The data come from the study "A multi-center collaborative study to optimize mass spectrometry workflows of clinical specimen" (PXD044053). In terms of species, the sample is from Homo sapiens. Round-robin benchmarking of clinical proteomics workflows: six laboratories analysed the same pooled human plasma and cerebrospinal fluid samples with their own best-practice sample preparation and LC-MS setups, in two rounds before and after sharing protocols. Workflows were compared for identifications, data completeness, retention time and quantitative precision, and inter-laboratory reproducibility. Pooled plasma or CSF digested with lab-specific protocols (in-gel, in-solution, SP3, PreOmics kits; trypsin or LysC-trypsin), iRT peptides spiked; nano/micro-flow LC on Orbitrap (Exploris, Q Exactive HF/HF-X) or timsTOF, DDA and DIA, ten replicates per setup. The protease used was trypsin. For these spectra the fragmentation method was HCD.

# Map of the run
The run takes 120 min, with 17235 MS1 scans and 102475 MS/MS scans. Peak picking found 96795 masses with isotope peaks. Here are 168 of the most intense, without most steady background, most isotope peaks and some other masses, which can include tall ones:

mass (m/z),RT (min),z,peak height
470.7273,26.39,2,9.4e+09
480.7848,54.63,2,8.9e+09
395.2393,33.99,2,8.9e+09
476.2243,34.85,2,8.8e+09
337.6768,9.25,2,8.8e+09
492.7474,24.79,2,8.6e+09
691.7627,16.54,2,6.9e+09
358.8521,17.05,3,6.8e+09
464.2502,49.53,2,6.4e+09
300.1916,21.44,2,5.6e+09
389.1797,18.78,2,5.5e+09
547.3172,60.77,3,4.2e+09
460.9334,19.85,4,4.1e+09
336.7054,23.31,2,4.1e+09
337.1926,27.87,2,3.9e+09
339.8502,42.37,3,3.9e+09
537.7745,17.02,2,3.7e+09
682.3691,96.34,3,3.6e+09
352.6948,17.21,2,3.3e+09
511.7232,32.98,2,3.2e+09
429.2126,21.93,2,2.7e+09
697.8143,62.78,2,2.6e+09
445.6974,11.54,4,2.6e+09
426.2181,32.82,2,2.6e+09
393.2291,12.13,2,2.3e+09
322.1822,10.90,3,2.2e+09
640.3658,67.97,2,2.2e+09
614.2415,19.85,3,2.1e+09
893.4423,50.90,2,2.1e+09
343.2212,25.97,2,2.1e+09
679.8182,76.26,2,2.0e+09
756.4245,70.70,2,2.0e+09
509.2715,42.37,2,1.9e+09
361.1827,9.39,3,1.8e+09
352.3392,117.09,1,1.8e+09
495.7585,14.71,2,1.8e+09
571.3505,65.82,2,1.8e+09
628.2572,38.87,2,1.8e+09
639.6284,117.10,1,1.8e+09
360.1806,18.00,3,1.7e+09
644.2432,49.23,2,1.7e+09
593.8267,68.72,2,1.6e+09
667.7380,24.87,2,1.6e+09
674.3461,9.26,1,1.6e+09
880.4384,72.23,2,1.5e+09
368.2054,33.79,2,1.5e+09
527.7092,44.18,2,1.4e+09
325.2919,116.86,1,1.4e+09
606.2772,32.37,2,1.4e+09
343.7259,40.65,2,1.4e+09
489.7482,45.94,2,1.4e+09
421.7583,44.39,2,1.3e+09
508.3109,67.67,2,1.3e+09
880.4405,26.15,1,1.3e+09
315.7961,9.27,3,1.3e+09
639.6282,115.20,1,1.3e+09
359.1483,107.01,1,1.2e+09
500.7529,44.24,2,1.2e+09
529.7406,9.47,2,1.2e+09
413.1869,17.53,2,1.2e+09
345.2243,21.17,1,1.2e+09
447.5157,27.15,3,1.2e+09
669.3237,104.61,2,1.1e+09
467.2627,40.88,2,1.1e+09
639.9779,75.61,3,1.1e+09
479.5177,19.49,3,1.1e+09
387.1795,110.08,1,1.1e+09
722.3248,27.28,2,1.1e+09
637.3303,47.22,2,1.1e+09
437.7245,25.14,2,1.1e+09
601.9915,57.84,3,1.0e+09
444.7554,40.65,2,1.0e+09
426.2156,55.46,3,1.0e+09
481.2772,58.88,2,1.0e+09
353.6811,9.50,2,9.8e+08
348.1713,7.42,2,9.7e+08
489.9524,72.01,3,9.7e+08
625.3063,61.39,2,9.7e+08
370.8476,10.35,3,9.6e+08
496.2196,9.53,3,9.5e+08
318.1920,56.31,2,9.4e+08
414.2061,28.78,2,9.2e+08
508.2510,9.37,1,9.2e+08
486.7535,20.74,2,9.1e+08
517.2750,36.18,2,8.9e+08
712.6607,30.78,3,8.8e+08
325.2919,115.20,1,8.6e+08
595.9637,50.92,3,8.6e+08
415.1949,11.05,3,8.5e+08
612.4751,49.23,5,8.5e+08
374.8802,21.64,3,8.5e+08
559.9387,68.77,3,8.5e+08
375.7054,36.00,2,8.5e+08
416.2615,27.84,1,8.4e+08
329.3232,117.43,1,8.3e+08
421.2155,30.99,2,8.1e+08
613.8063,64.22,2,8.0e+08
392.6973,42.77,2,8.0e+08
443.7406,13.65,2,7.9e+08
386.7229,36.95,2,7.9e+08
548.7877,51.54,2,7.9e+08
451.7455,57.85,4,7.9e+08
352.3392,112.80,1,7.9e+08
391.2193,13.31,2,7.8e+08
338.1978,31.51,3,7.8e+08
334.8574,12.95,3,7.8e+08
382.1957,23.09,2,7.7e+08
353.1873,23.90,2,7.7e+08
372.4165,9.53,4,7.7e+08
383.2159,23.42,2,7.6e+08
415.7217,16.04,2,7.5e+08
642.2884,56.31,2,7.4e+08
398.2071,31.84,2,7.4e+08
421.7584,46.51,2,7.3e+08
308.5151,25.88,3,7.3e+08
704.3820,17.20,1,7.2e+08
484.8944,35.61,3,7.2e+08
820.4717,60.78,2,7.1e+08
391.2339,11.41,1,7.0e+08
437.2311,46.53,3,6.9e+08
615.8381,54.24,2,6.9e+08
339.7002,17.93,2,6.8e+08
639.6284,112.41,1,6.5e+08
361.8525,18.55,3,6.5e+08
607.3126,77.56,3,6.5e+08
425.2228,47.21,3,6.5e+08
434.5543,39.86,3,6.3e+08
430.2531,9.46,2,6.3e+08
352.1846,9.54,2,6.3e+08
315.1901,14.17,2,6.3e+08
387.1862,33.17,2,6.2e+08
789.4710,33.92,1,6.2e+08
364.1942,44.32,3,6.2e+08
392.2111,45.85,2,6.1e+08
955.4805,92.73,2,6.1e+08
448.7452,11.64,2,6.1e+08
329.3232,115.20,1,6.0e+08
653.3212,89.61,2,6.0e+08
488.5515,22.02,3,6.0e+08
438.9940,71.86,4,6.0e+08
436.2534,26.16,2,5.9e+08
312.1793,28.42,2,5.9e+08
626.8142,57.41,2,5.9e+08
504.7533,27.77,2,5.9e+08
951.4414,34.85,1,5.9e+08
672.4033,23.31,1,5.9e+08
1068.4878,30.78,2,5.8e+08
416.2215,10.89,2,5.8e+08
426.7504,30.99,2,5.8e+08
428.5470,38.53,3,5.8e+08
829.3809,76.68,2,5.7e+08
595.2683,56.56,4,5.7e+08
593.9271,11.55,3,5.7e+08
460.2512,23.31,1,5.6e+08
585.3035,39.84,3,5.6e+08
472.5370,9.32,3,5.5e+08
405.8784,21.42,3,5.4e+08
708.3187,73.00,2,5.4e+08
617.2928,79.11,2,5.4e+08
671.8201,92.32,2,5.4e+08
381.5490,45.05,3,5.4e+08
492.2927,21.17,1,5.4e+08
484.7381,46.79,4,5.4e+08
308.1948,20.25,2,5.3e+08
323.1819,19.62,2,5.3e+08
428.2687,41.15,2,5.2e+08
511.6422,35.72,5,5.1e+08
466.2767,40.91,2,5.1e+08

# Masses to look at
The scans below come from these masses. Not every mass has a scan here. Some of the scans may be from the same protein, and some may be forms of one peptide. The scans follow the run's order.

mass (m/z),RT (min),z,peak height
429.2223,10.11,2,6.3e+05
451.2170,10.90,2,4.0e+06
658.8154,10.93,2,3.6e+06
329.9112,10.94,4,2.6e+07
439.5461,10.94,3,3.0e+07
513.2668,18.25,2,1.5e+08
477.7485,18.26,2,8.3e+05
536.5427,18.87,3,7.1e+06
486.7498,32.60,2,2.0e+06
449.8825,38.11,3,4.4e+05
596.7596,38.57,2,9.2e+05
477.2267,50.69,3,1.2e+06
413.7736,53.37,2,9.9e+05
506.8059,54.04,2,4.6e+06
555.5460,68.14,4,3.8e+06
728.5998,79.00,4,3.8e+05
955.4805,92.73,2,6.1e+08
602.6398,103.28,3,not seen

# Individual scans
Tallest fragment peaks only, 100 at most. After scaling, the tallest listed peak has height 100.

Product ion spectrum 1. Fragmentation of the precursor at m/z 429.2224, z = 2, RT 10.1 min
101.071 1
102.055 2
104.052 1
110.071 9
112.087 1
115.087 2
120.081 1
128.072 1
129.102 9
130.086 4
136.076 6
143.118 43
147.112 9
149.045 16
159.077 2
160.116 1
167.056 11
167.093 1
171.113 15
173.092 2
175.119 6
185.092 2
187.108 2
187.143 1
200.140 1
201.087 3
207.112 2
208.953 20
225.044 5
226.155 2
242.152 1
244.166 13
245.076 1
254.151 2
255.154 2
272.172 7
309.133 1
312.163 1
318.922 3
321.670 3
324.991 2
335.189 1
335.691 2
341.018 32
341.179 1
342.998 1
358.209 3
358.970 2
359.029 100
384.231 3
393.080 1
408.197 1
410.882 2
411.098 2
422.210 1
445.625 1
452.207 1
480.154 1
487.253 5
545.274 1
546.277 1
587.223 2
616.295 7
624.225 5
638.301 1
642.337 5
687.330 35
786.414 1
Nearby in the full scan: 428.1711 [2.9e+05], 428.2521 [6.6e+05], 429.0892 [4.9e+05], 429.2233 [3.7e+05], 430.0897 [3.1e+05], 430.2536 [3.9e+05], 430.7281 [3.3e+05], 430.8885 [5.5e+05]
Top candidate: AVAEENPK
ID confidence: high, 99%
Fragment matches: 147.112 = y1 | 244.166 = y2 | 358.209 = y3 | 487.253 = y4 | 616.295 = y5 | 687.330 = y6 | 171.113 = b2 | 242.152 = b3 | 129.102 = y1-H2O | 130.086 = y1-NH3 | 226.155 = y2-H2O | 341.179 = y3-NH3 | 143.118 = a2 | 102.055 = imm(E)

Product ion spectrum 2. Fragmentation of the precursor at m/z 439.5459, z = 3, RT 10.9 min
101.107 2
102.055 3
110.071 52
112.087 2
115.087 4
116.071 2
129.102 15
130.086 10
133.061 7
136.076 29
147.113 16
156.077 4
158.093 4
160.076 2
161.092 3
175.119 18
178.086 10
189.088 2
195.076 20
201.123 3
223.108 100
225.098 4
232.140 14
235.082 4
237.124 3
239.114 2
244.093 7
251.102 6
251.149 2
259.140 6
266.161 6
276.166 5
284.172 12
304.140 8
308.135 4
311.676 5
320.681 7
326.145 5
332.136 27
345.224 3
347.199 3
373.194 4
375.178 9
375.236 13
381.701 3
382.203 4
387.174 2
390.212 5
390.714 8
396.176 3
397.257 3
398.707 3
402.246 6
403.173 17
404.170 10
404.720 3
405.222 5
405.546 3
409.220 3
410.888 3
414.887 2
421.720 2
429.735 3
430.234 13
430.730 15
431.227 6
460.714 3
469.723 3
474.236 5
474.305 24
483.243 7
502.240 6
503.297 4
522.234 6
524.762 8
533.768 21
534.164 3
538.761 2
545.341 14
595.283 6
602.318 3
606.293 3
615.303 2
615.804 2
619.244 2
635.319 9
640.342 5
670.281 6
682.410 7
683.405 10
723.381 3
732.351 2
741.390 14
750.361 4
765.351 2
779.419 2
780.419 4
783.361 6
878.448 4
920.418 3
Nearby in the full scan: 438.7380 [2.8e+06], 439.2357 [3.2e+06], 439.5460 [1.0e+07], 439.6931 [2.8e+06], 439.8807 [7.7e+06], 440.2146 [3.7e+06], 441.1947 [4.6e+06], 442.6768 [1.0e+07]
Top candidate: SYTSHTNEIHK
ID confidence: high, 99%
Fragment matches: 147.113 = y1 | 284.172 = y2 | 397.257 = y3 | 640.342 = y5 | 741.390 = y6 | 878.448 = y7 | 483.243 = y8++ | 533.768 = y9++ | 615.303 = y10++ | 251.102 = b2 | 129.102 = y1-H2O | 130.086 = y1-NH3 | 266.161 = y2-H2O | 723.381 = y6-H2O | 474.236 = y8-H2O++ | 524.762 = y9-H2O++ | 606.293 = y10-H2O++ | 223.108 = a2 | 161.092 = internal TS-CO | 189.088 = internal TS | 225.098 = internal SH | 239.114 = internal HT | 244.093 = internal NE | 251.149 = internal IH | 308.135 = internal TSH-H2O | 326.145 = internal TSH | 101.107 = imm(K) | 102.055 = imm(E) | 110.071 = imm(H) | 136.076 = imm(Y) | 615.804 = y10++ isotope

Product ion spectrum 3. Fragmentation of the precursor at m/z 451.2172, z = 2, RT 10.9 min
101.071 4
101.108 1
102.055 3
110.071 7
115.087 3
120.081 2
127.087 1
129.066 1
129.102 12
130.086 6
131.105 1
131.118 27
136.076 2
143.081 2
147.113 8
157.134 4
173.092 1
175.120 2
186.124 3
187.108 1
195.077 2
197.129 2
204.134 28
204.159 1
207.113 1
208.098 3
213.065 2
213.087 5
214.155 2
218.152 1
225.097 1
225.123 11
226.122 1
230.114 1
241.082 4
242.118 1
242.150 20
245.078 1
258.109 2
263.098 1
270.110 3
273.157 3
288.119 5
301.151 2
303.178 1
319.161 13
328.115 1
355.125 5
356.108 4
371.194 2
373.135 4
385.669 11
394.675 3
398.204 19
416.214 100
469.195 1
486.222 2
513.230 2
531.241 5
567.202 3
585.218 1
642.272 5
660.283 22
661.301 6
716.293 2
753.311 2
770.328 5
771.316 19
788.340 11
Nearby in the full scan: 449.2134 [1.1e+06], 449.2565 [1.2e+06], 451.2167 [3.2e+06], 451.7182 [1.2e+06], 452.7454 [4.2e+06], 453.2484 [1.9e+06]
Top candidate: IQEDPN[+0.9840]GK
ID confidence: high, 99%
Fragment matches: 147.113 = y1 | 204.134 = y2 | 319.161 = y3 | 416.214 = y4 | 531.241 = y5 | 660.283 = y6 | 788.340 = y7 | 394.675 = y7++ | 242.150 = b2 | 371.194 = b3 | 486.222 = b4 | 129.102 = y1-H2O | 130.086 = y1-NH3 | 186.124 = y2-H2O | 187.108 = y2-NH3 | 301.151 = y3-H2O | 398.204 = y4-H2O | 513.230 = y5-H2O | 642.272 = y6-H2O | 770.328 = y7-H2O | 771.316 = y7-NH3 | 385.669 = y7-H2O++ | 225.123 = b2-NH3 | 469.195 = b4-NH3 | 214.155 = a2 | 213.087 = internal DP | 230.114 = internal QE-CO | 245.078 = internal ED | 258.109 = internal QE | 270.110 = internal PN[+0.9840]G | 328.115 = internal DPN[+0.9840] | 355.125 = internal QED-H2O | 373.135 = internal QED | 101.071 = imm(Q) | 101.108 = imm(K) | 102.055 = imm(E)

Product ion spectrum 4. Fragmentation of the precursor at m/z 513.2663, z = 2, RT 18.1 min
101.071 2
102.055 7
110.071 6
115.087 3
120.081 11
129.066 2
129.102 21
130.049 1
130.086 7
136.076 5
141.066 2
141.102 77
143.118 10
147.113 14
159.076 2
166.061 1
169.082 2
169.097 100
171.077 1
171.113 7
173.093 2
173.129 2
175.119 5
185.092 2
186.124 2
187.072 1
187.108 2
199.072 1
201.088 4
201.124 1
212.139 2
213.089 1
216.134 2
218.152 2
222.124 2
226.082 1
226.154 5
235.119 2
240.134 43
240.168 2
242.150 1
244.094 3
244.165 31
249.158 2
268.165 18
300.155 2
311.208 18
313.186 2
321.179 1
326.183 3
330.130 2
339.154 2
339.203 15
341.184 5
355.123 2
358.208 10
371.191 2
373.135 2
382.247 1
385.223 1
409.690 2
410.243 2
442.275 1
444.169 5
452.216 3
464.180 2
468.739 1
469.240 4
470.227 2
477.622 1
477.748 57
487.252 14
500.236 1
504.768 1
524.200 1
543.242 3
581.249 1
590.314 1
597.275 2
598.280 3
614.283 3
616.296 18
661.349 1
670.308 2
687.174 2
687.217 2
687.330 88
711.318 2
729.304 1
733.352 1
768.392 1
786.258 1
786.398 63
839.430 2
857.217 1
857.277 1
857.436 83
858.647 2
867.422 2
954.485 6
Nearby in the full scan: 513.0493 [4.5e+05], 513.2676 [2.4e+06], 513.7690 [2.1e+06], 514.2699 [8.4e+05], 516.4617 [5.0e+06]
Compared with scan 1, the neutral mass is about 168.09 Da heavier. The peaks in common include that scan's y1, y2, y3, y4, y5 and y6. Shifted by that mass: scan 1's b2 to 339.203 (b4 here), b3 to 410.243 (b5 here).
Top candidate: APAVAEENPK
ID confidence: high, 99%
Fragment matches: 147.113 = y1 | 244.165 = y2 | 358.208 = y3 | 487.252 = y4 | 616.296 = y5 | 687.330 = y6 | 786.398 = y7 | 857.436 = y8 | 954.485 = y9 | 477.748 = y9++ | 169.097 = b2 | 240.134 = b3 | 339.203 = b4 | 410.243 = b5 | 129.102 = y1-H2O | 130.086 = y1-NH3 | 226.154 = y2-H2O | 341.184 = y3-NH3 | 469.240 = y4-H2O | 470.227 = y4-NH3 | 598.280 = y5-H2O | 670.308 = y6-NH3 | 768.392 = y7-H2O | 839.430 = y8-H2O | 468.739 = y9-H2O++ | 222.124 = b3-H2O | 141.102 = a2 | 212.139 = a3 | 311.208 = a4 | 382.247 = a5 | 143.118 = internal AV-CO | 171.113 = internal AV | 173.093 = internal AE-CO | 201.088 = internal AE | 226.082 = internal EN-H2O | 242.150 = internal AVA | 244.094 = internal EN | 268.165 = internal PAV | 300.155 = internal VAE | 330.130 = internal AEE | 355.123 = internal EEN-H2O | 371.191 = internal AVAE | 373.135 = internal EEN | 444.169 = internal AEEN | 102.055 = imm(E)

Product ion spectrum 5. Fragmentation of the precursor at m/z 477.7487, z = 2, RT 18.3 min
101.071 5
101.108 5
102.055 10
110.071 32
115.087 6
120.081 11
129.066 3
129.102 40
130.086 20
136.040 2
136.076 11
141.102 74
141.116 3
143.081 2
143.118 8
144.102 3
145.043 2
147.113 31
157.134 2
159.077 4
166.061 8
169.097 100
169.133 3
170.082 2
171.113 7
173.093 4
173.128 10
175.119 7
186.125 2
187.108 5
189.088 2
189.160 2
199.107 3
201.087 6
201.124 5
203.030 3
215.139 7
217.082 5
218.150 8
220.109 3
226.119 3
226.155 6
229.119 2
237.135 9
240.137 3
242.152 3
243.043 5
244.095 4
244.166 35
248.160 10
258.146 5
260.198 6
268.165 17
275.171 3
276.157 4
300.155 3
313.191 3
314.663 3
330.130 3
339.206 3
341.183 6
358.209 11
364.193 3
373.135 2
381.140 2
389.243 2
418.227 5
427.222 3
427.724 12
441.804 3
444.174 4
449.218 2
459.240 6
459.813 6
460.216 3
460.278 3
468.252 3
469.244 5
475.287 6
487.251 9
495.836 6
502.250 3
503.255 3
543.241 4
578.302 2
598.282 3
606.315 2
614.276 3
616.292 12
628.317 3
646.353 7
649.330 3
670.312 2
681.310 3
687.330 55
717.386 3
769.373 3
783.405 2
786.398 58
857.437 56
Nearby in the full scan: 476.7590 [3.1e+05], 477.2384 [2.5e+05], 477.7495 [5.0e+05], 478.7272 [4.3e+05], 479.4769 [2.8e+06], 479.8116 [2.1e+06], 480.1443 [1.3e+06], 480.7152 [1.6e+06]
Compared with scan 4, the neutral mass is about 71.04 Da lighter. The two peak together, so the shorter may have broken off the longer in the ion source. Recurring here: that scan's y1, y2, y3, y4, y5, y6, y7 and y8. Shifted by that mass: scan 4's b3 to 169.097 (b2 here), b4 to 268.165 (b3 here), b5 to 339.206 (b4 here).
Top candidate: PAVAEENPK
ID confidence: high, 99%
Fragment matches: 147.113 = y1 | 244.166 = y2 | 358.209 = y3 | 487.251 = y4 | 616.292 = y5 | 687.330 = y6 | 786.398 = y7 | 857.437 = y8 | 169.097 = b2 | 268.165 = b3 | 339.206 = b4 | 129.102 = y1-H2O | 130.086 = y1-NH3 | 226.155 = y2-H2O | 341.183 = y3-NH3 | 469.244 = y4-H2O | 598.282 = y5-H2O | 769.373 = y7-NH3 | 141.102 = a2 | 143.118 = internal AV-CO | 171.113 = internal AV | 173.093 = internal AE-CO | 201.087 = internal AE | 242.152 = internal AVA | 244.095 = internal EN | 300.155 = internal VAE | 330.130 = internal AEE | 373.135 = internal EEN | 444.174 = internal AEEN | 101.108 = imm(K) | 102.055 = imm(E)

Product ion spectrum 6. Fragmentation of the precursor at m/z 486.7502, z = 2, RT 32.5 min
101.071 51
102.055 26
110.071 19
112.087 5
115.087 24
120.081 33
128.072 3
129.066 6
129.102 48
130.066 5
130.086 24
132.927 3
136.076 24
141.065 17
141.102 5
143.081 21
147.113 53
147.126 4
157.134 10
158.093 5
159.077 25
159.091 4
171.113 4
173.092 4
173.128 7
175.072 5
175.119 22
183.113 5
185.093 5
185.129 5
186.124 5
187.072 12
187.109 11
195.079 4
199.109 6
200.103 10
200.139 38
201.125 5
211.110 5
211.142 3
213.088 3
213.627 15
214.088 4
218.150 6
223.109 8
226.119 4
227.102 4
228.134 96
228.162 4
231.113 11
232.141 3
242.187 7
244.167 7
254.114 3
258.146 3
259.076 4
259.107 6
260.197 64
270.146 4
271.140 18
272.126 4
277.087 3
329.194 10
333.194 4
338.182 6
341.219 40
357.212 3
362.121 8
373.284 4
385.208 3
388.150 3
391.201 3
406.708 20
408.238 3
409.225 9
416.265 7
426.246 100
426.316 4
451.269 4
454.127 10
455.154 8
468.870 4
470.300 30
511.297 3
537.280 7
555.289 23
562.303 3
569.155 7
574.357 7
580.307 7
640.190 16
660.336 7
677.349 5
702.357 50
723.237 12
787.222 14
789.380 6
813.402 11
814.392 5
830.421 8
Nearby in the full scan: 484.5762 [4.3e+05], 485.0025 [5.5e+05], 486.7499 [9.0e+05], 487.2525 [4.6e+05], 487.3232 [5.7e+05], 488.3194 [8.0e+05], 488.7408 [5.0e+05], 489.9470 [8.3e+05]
Top candidate: AAQFEPPGR
ID confidence: high, 99%
Fragment matches: 175.119 = y1 | 232.141 = y2 | 329.194 = y3 | 426.246 = y4 | 213.627 = y4++ | 555.289 = y5 | 702.357 = y6 | 830.421 = y7 | 143.081 = b2 | 271.140 = b3 | 158.093 = y1-NH3 | 408.238 = y4-H2O | 537.280 = y5-H2O | 406.708 = y7-H2O++ | 254.114 = b3-NH3 | 115.087 = a2 | 101.071 = imm(Q) | 102.055 = imm(E) | 112.087 = imm(R-NH3) | 120.081 = imm(F)

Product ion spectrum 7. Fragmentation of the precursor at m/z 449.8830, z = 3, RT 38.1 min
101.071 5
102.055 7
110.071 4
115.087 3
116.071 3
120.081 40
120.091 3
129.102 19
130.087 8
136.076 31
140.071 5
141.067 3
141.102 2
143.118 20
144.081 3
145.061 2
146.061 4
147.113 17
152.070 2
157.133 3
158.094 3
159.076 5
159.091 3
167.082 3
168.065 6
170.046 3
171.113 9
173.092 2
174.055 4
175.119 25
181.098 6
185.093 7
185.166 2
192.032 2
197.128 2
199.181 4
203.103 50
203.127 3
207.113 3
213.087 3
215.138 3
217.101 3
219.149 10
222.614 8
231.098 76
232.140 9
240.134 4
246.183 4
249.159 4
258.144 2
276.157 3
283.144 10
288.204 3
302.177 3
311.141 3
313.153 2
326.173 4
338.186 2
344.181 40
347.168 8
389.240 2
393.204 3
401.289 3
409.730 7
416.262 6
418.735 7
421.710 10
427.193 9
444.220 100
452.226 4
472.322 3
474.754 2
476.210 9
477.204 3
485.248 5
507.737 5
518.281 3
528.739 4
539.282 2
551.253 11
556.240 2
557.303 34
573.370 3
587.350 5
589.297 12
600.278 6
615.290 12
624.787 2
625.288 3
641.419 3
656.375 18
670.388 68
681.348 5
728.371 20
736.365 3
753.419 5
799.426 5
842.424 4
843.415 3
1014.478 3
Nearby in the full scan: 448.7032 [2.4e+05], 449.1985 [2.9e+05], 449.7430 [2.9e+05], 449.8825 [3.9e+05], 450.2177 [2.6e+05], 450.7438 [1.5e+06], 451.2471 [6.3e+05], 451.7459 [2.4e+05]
Top candidate: VFSGDGK[+57.0215]DFYR
ID confidence: medium, 70%
Fragment matches: 175.119 = y1 | 338.186 = y2 | 485.248 = y3 | 600.278 = y4 | 393.204 = y5++ | 842.424 = y6 | 421.710 = y6++ | 1014.478 = y8 | 507.737 = y8++ | 551.253 = y9++ | 624.787 = y10++ | 158.094 = y1-NH3 | 219.149 = a2 | 120.081 = imm(F) | 136.076 = imm(Y) | 625.288 = y10++ isotope

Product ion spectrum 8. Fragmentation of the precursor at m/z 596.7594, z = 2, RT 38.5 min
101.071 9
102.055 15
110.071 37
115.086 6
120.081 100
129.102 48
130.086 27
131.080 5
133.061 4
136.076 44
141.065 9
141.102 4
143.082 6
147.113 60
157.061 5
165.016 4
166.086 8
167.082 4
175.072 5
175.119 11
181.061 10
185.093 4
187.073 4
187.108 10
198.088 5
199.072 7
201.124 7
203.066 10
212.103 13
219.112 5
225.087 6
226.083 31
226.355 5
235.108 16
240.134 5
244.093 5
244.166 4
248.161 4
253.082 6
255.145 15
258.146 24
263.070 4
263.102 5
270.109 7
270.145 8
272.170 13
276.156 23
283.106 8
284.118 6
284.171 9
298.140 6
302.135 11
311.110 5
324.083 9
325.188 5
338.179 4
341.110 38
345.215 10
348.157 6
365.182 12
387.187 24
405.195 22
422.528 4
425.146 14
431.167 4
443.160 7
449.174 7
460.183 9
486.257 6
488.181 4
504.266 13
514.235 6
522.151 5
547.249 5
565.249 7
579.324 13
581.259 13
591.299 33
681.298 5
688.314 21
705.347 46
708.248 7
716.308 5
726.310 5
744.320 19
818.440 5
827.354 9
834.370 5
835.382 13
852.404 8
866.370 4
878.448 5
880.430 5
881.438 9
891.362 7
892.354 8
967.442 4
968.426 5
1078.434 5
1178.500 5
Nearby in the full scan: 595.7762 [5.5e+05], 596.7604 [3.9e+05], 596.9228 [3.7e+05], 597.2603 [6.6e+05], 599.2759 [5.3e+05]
Top candidate: [-17.0265]-QNDFNSVEEK
ID confidence: high, 99%
Fragment matches: 147.113 = y1 | 276.156 = y2 | 405.195 = y3 | 504.266 = y4 | 591.299 = y5 | 705.347 = y6 | 852.404 = y7 | 967.442 = y8 | 226.083 = b2 | 341.110 = b3 | 488.181 = b4 | 129.102 = y1-H2O | 130.086 = y1-NH3 | 258.146 = y2-H2O | 387.187 = y3-H2O | 486.257 = y4-H2O | 688.314 = y6-NH3 | 835.382 = y7-NH3 | 324.083 = b3-NH3 | 198.088 = a2 | 460.183 = a4 | 187.108 = internal SV | 235.108 = internal DF-CO | 263.102 = internal DF | 101.071 = imm(Q) | 102.055 = imm(E) | 120.081 = imm(F)

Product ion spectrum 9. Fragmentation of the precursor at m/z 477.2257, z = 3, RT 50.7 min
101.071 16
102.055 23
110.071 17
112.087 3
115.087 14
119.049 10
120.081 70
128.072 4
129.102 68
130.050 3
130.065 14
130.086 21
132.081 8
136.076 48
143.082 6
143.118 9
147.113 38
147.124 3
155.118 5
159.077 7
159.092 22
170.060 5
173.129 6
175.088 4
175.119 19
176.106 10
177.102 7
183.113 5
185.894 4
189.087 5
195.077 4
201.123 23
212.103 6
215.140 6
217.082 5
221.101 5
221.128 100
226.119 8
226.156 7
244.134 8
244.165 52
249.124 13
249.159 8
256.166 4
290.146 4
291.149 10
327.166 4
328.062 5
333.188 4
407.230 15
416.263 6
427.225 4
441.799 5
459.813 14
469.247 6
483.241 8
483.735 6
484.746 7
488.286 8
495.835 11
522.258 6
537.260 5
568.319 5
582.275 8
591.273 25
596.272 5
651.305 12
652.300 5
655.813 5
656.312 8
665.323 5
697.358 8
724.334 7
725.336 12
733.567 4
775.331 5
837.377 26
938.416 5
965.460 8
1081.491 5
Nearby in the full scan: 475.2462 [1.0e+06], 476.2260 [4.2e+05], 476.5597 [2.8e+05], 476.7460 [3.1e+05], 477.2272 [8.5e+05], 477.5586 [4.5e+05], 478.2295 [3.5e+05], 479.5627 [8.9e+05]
Top candidate: TFTDKWEDYPK
ID confidence: high, 99%
Fragment matches: 147.113 = y1 | 244.165 = y2 | 407.230 = y3 | 522.258 = y4 | 651.305 = y5 | 837.377 = y6 | 965.460 = y7 | 483.241 = y7++ | 591.273 = y9++ | 249.124 = b2 | 129.102 = y1-H2O | 130.086 = y1-NH3 | 226.156 = y2-H2O | 582.275 = y9-H2O++ | 655.813 = y10-H2O++ | 221.128 = a2 | 189.087 = internal TD-CO | 217.082 = internal TD | 102.055 = imm(E) | 120.081 = imm(F) | 136.076 = imm(Y) | 159.092 = imm(W) | 656.312 = y10-H2O++ isotope

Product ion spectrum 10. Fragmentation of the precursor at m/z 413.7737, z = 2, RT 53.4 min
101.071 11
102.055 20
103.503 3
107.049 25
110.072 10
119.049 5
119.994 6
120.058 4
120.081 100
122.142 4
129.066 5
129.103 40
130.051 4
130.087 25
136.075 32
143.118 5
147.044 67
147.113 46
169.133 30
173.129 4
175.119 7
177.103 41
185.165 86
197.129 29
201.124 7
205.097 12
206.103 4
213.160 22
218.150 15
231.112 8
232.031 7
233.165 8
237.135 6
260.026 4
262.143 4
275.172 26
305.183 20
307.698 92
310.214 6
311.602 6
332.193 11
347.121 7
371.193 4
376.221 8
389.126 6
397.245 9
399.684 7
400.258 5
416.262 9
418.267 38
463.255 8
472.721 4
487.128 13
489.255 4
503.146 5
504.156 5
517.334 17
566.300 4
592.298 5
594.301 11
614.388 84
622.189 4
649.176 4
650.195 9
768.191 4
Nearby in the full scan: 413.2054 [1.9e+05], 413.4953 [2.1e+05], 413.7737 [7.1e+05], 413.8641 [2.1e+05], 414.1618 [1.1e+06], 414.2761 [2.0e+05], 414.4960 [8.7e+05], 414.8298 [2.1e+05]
Top candidate: LVPVLSAK
ID confidence: fairly high, 95%
Fragment matches: 147.113 = y1 | 218.150 = y2 | 305.183 = y3 | 418.267 = y4 | 517.334 = y5 | 614.388 = y6 | 307.698 = y6++ | 213.160 = b2 | 310.214 = b3 | 129.103 = y1-H2O | 130.087 = y1-NH3 | 201.124 = y2-NH3 | 400.258 = y4-H2O | 185.165 = a2 | 169.133 = internal VP-CO | 197.129 = internal VP | 397.245 = internal PVLS

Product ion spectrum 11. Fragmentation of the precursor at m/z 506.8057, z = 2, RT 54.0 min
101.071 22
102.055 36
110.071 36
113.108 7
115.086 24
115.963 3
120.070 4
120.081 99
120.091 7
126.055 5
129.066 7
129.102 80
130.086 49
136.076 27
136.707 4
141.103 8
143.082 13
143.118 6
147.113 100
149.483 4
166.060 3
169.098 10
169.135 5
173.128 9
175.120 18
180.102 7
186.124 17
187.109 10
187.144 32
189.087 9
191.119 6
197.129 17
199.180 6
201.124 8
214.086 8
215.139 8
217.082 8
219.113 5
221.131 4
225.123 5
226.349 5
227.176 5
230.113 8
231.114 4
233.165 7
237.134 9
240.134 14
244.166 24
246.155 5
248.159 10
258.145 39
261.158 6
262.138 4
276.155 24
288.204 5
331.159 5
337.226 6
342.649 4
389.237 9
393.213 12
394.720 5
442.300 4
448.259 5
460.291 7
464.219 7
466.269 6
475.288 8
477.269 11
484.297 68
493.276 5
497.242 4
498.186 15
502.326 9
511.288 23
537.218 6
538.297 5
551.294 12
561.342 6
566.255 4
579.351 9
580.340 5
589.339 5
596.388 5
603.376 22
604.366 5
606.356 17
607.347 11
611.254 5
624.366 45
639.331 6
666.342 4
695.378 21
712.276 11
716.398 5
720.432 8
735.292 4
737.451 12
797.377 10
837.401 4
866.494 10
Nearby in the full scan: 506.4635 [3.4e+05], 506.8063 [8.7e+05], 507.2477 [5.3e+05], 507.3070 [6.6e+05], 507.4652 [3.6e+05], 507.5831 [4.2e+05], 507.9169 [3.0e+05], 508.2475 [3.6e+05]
Top candidate: [+42.0106]-QIVQLIEK
ID confidence: low, 45%
Fragment matches: 147.113 = y1 | 276.155 = y2 | 389.237 = y3 | 502.326 = y4 | 511.288 = b4 | 624.366 = b5 | 737.451 = b6 | 866.494 = b7 | 129.102 = y1-H2O | 130.086 = y1-NH3 | 258.145 = y2-H2O | 493.276 = b4-H2O | 606.356 = b5-H2O | 607.347 = b5-NH3 | 720.432 = b6-NH3 | 143.082 = a1 | 101.071 = imm(Q) | 102.055 = imm(E)

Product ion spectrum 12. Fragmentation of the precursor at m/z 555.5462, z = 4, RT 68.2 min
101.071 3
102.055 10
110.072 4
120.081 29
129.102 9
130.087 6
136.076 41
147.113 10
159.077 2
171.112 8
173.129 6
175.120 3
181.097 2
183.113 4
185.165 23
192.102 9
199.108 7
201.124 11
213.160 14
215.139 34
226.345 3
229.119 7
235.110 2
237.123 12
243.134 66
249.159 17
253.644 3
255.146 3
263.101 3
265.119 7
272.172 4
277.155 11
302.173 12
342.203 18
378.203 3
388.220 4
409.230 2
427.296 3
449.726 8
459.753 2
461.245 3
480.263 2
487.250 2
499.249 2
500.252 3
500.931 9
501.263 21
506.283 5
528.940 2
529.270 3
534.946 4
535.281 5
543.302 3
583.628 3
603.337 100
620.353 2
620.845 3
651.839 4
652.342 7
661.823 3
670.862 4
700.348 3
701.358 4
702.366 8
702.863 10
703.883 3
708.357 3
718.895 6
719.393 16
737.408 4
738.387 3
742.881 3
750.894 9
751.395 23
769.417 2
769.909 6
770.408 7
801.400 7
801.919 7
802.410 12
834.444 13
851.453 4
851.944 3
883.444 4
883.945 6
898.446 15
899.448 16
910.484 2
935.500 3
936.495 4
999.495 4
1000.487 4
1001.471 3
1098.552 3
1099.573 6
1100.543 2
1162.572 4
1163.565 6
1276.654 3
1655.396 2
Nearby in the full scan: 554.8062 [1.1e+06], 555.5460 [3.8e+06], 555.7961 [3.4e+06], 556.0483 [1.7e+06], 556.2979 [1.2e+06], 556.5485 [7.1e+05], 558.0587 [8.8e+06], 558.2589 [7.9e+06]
Top candidate: IEVLYTPTAM[+15.9949]IRPDPPHPR
ID confidence: high, 99%
Fragment matches: 175.120 = y1 | 272.172 = y2 | 409.230 = y3 | 506.283 = y4 | 253.644 = y4++ | 603.337 = y5 | 302.173 = y5++ | 651.839 = y11++ | 702.366 = y12++ | 750.894 = y13++ | 500.931 = y13+++ | 801.400 = y14++ | 243.134 = b2 | 342.203 = b3 | 719.393 = b6 | 751.395 = b13++ | 255.146 = y2-NH3 | 700.348 = y6-H2O | 718.895 = y13-CH4SO++ | 769.417 = y14-CH4SO++ | 742.881 = b13-NH3++ | 215.139 = a2 | 171.112 = internal TP-CO | 181.097 = internal TP-H2O | 185.165 = internal VL-CO | 199.108 = internal TP | 201.124 = internal EV-CO | 213.160 = internal VL | 229.119 = internal EV | 237.123 = internal YT-CO | 249.159 = internal LY-CO | 265.119 = internal YT | 277.155 = internal LY | 378.203 = internal LYT | 102.055 = imm(E) | 110.072 = imm(H) | 136.076 = imm(Y) | 702.863 = y12++ isotope

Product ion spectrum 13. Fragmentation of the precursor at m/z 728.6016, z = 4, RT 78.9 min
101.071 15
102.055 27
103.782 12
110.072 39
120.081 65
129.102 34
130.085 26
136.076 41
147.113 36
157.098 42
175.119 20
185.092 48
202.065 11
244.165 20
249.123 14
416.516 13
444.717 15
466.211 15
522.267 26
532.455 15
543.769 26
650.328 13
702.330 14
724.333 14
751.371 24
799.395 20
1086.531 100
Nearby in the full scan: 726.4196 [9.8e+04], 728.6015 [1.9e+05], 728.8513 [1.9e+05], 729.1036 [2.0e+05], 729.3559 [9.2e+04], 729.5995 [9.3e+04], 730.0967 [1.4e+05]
Top candidate: SPESDSIQWFHNGNLIPTHTQPSYR
ID confidence: fairly high, 90%
Fragment matches: 175.119 = y1 | 522.267 = y4 | 650.328 = y5 | 751.371 = y6 | 444.717 = y7++ | 1086.531 = y9 | 543.769 = y9++ | 185.092 = b2 | 157.098 = a2 | 101.071 = imm(Q) | 102.055 = imm(E) | 110.072 = imm(H) | 120.081 = imm(F) | 136.076 = imm(Y)

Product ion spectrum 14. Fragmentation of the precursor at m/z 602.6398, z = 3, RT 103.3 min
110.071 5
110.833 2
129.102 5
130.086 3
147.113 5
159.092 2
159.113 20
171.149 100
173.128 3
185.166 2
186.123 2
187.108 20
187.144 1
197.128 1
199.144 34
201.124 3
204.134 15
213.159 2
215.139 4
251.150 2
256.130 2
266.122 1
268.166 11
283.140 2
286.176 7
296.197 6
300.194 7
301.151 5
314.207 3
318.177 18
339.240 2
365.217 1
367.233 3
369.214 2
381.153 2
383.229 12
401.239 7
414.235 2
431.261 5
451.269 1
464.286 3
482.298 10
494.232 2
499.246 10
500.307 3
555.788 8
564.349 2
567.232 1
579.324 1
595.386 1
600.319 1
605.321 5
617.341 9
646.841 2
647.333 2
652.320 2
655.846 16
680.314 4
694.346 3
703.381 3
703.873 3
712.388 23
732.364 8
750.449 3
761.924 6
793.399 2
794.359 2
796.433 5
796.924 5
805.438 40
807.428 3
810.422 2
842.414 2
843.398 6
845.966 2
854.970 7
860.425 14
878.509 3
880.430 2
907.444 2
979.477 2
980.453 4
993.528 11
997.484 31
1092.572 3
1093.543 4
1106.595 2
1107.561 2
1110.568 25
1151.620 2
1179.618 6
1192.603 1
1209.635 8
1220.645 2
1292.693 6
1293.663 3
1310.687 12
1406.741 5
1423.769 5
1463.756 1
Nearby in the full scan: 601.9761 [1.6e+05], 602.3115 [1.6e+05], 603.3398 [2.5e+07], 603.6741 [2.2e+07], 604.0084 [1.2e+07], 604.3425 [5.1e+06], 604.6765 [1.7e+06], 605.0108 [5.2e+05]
Top candidate: VTISFMKELMQWYK with an M+2 precursor
ID confidence: low, 40%
Fragment matches: 147.113 = y1 | 997.484 = y7 | 499.246 = y7++ | 201.124 = b2 | 314.207 = b3 | 401.239 = b4 | 129.102 = y1-H2O | 130.086 = y1-NH3 | 979.477 = y7-H2O | 980.453 = y7-NH3 | 1107.561 = y8-H2O | 793.399 = y12-H2O++ | 296.197 = b3-H2O | 383.229 = b4-H2O | 173.128 = a2 | 159.092 = imm(W)

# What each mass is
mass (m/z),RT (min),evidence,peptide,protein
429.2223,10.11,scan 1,AVAEENPK,IGFBP6
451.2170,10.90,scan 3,IQEDPN[+0.9840]GK,CADM3
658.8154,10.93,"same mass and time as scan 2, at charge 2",SYTSHTNEIHK,C7
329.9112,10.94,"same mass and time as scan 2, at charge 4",SYTSHTNEIHK,C7
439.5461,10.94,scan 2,SYTSHTNEIHK,C7
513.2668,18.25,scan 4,APAVAEENPK,IGFBP6
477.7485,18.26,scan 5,PAVAEENPK,IGFBP6
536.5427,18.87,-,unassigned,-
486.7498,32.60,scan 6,AAQFEPPGR,FCGR2A (or a close relative)
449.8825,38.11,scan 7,VFSGDGK[+57.0215]DFYR (uncertain),"C7, if the peptide is right"
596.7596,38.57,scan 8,[-17.0265]-QNDFNSVEEK,C7
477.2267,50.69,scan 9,TFTDKWEDYPK,KIT
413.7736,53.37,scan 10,LVPVLSAK,TALDO1
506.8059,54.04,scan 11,[+42.0106]-QIVQLIEK (only a guess),"KIT, if the peptide is right"
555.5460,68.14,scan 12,IEVLYTPTAM[+15.9949]IRPDPPHPR,CADM3
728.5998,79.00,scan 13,SPESDSIQWFHNGNLIPTHTQPSYR,FCGR2A (or a close relative)
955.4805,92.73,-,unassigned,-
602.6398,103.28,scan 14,VTISFMKELMQWYK with an M+2 precursor (only a guess),"PPP5C, if the peptide is right"

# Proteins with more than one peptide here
- Scans 1, 4 and 5: 3 peptides of Insulin-like growth factor-binding protein 6 (IGFBP6, P24592). These scans cover residues 109-118 of its 240 residues.
- Scans 2 and 8: 2 peptides of Complement component C7 (C7, P10643). These scans cover residues 234-244 and 326-335 of its 843 residues. Scan 7 may belong here too.
- Scans 3 and 12: 2 peptides of Cell adhesion molecule 3 (CADM3, Q8N126). These scans cover residues 179-186 and 227-245 of its 398 residues.
- Scans 6 and 13: 2 peptides of Low affinity immunoglobulin gamma Fc region receptor II-a (FCGR2A, P12318). These scans cover residues 67-91 and 256-264 of its 317 residues. Each could also come from a close relative.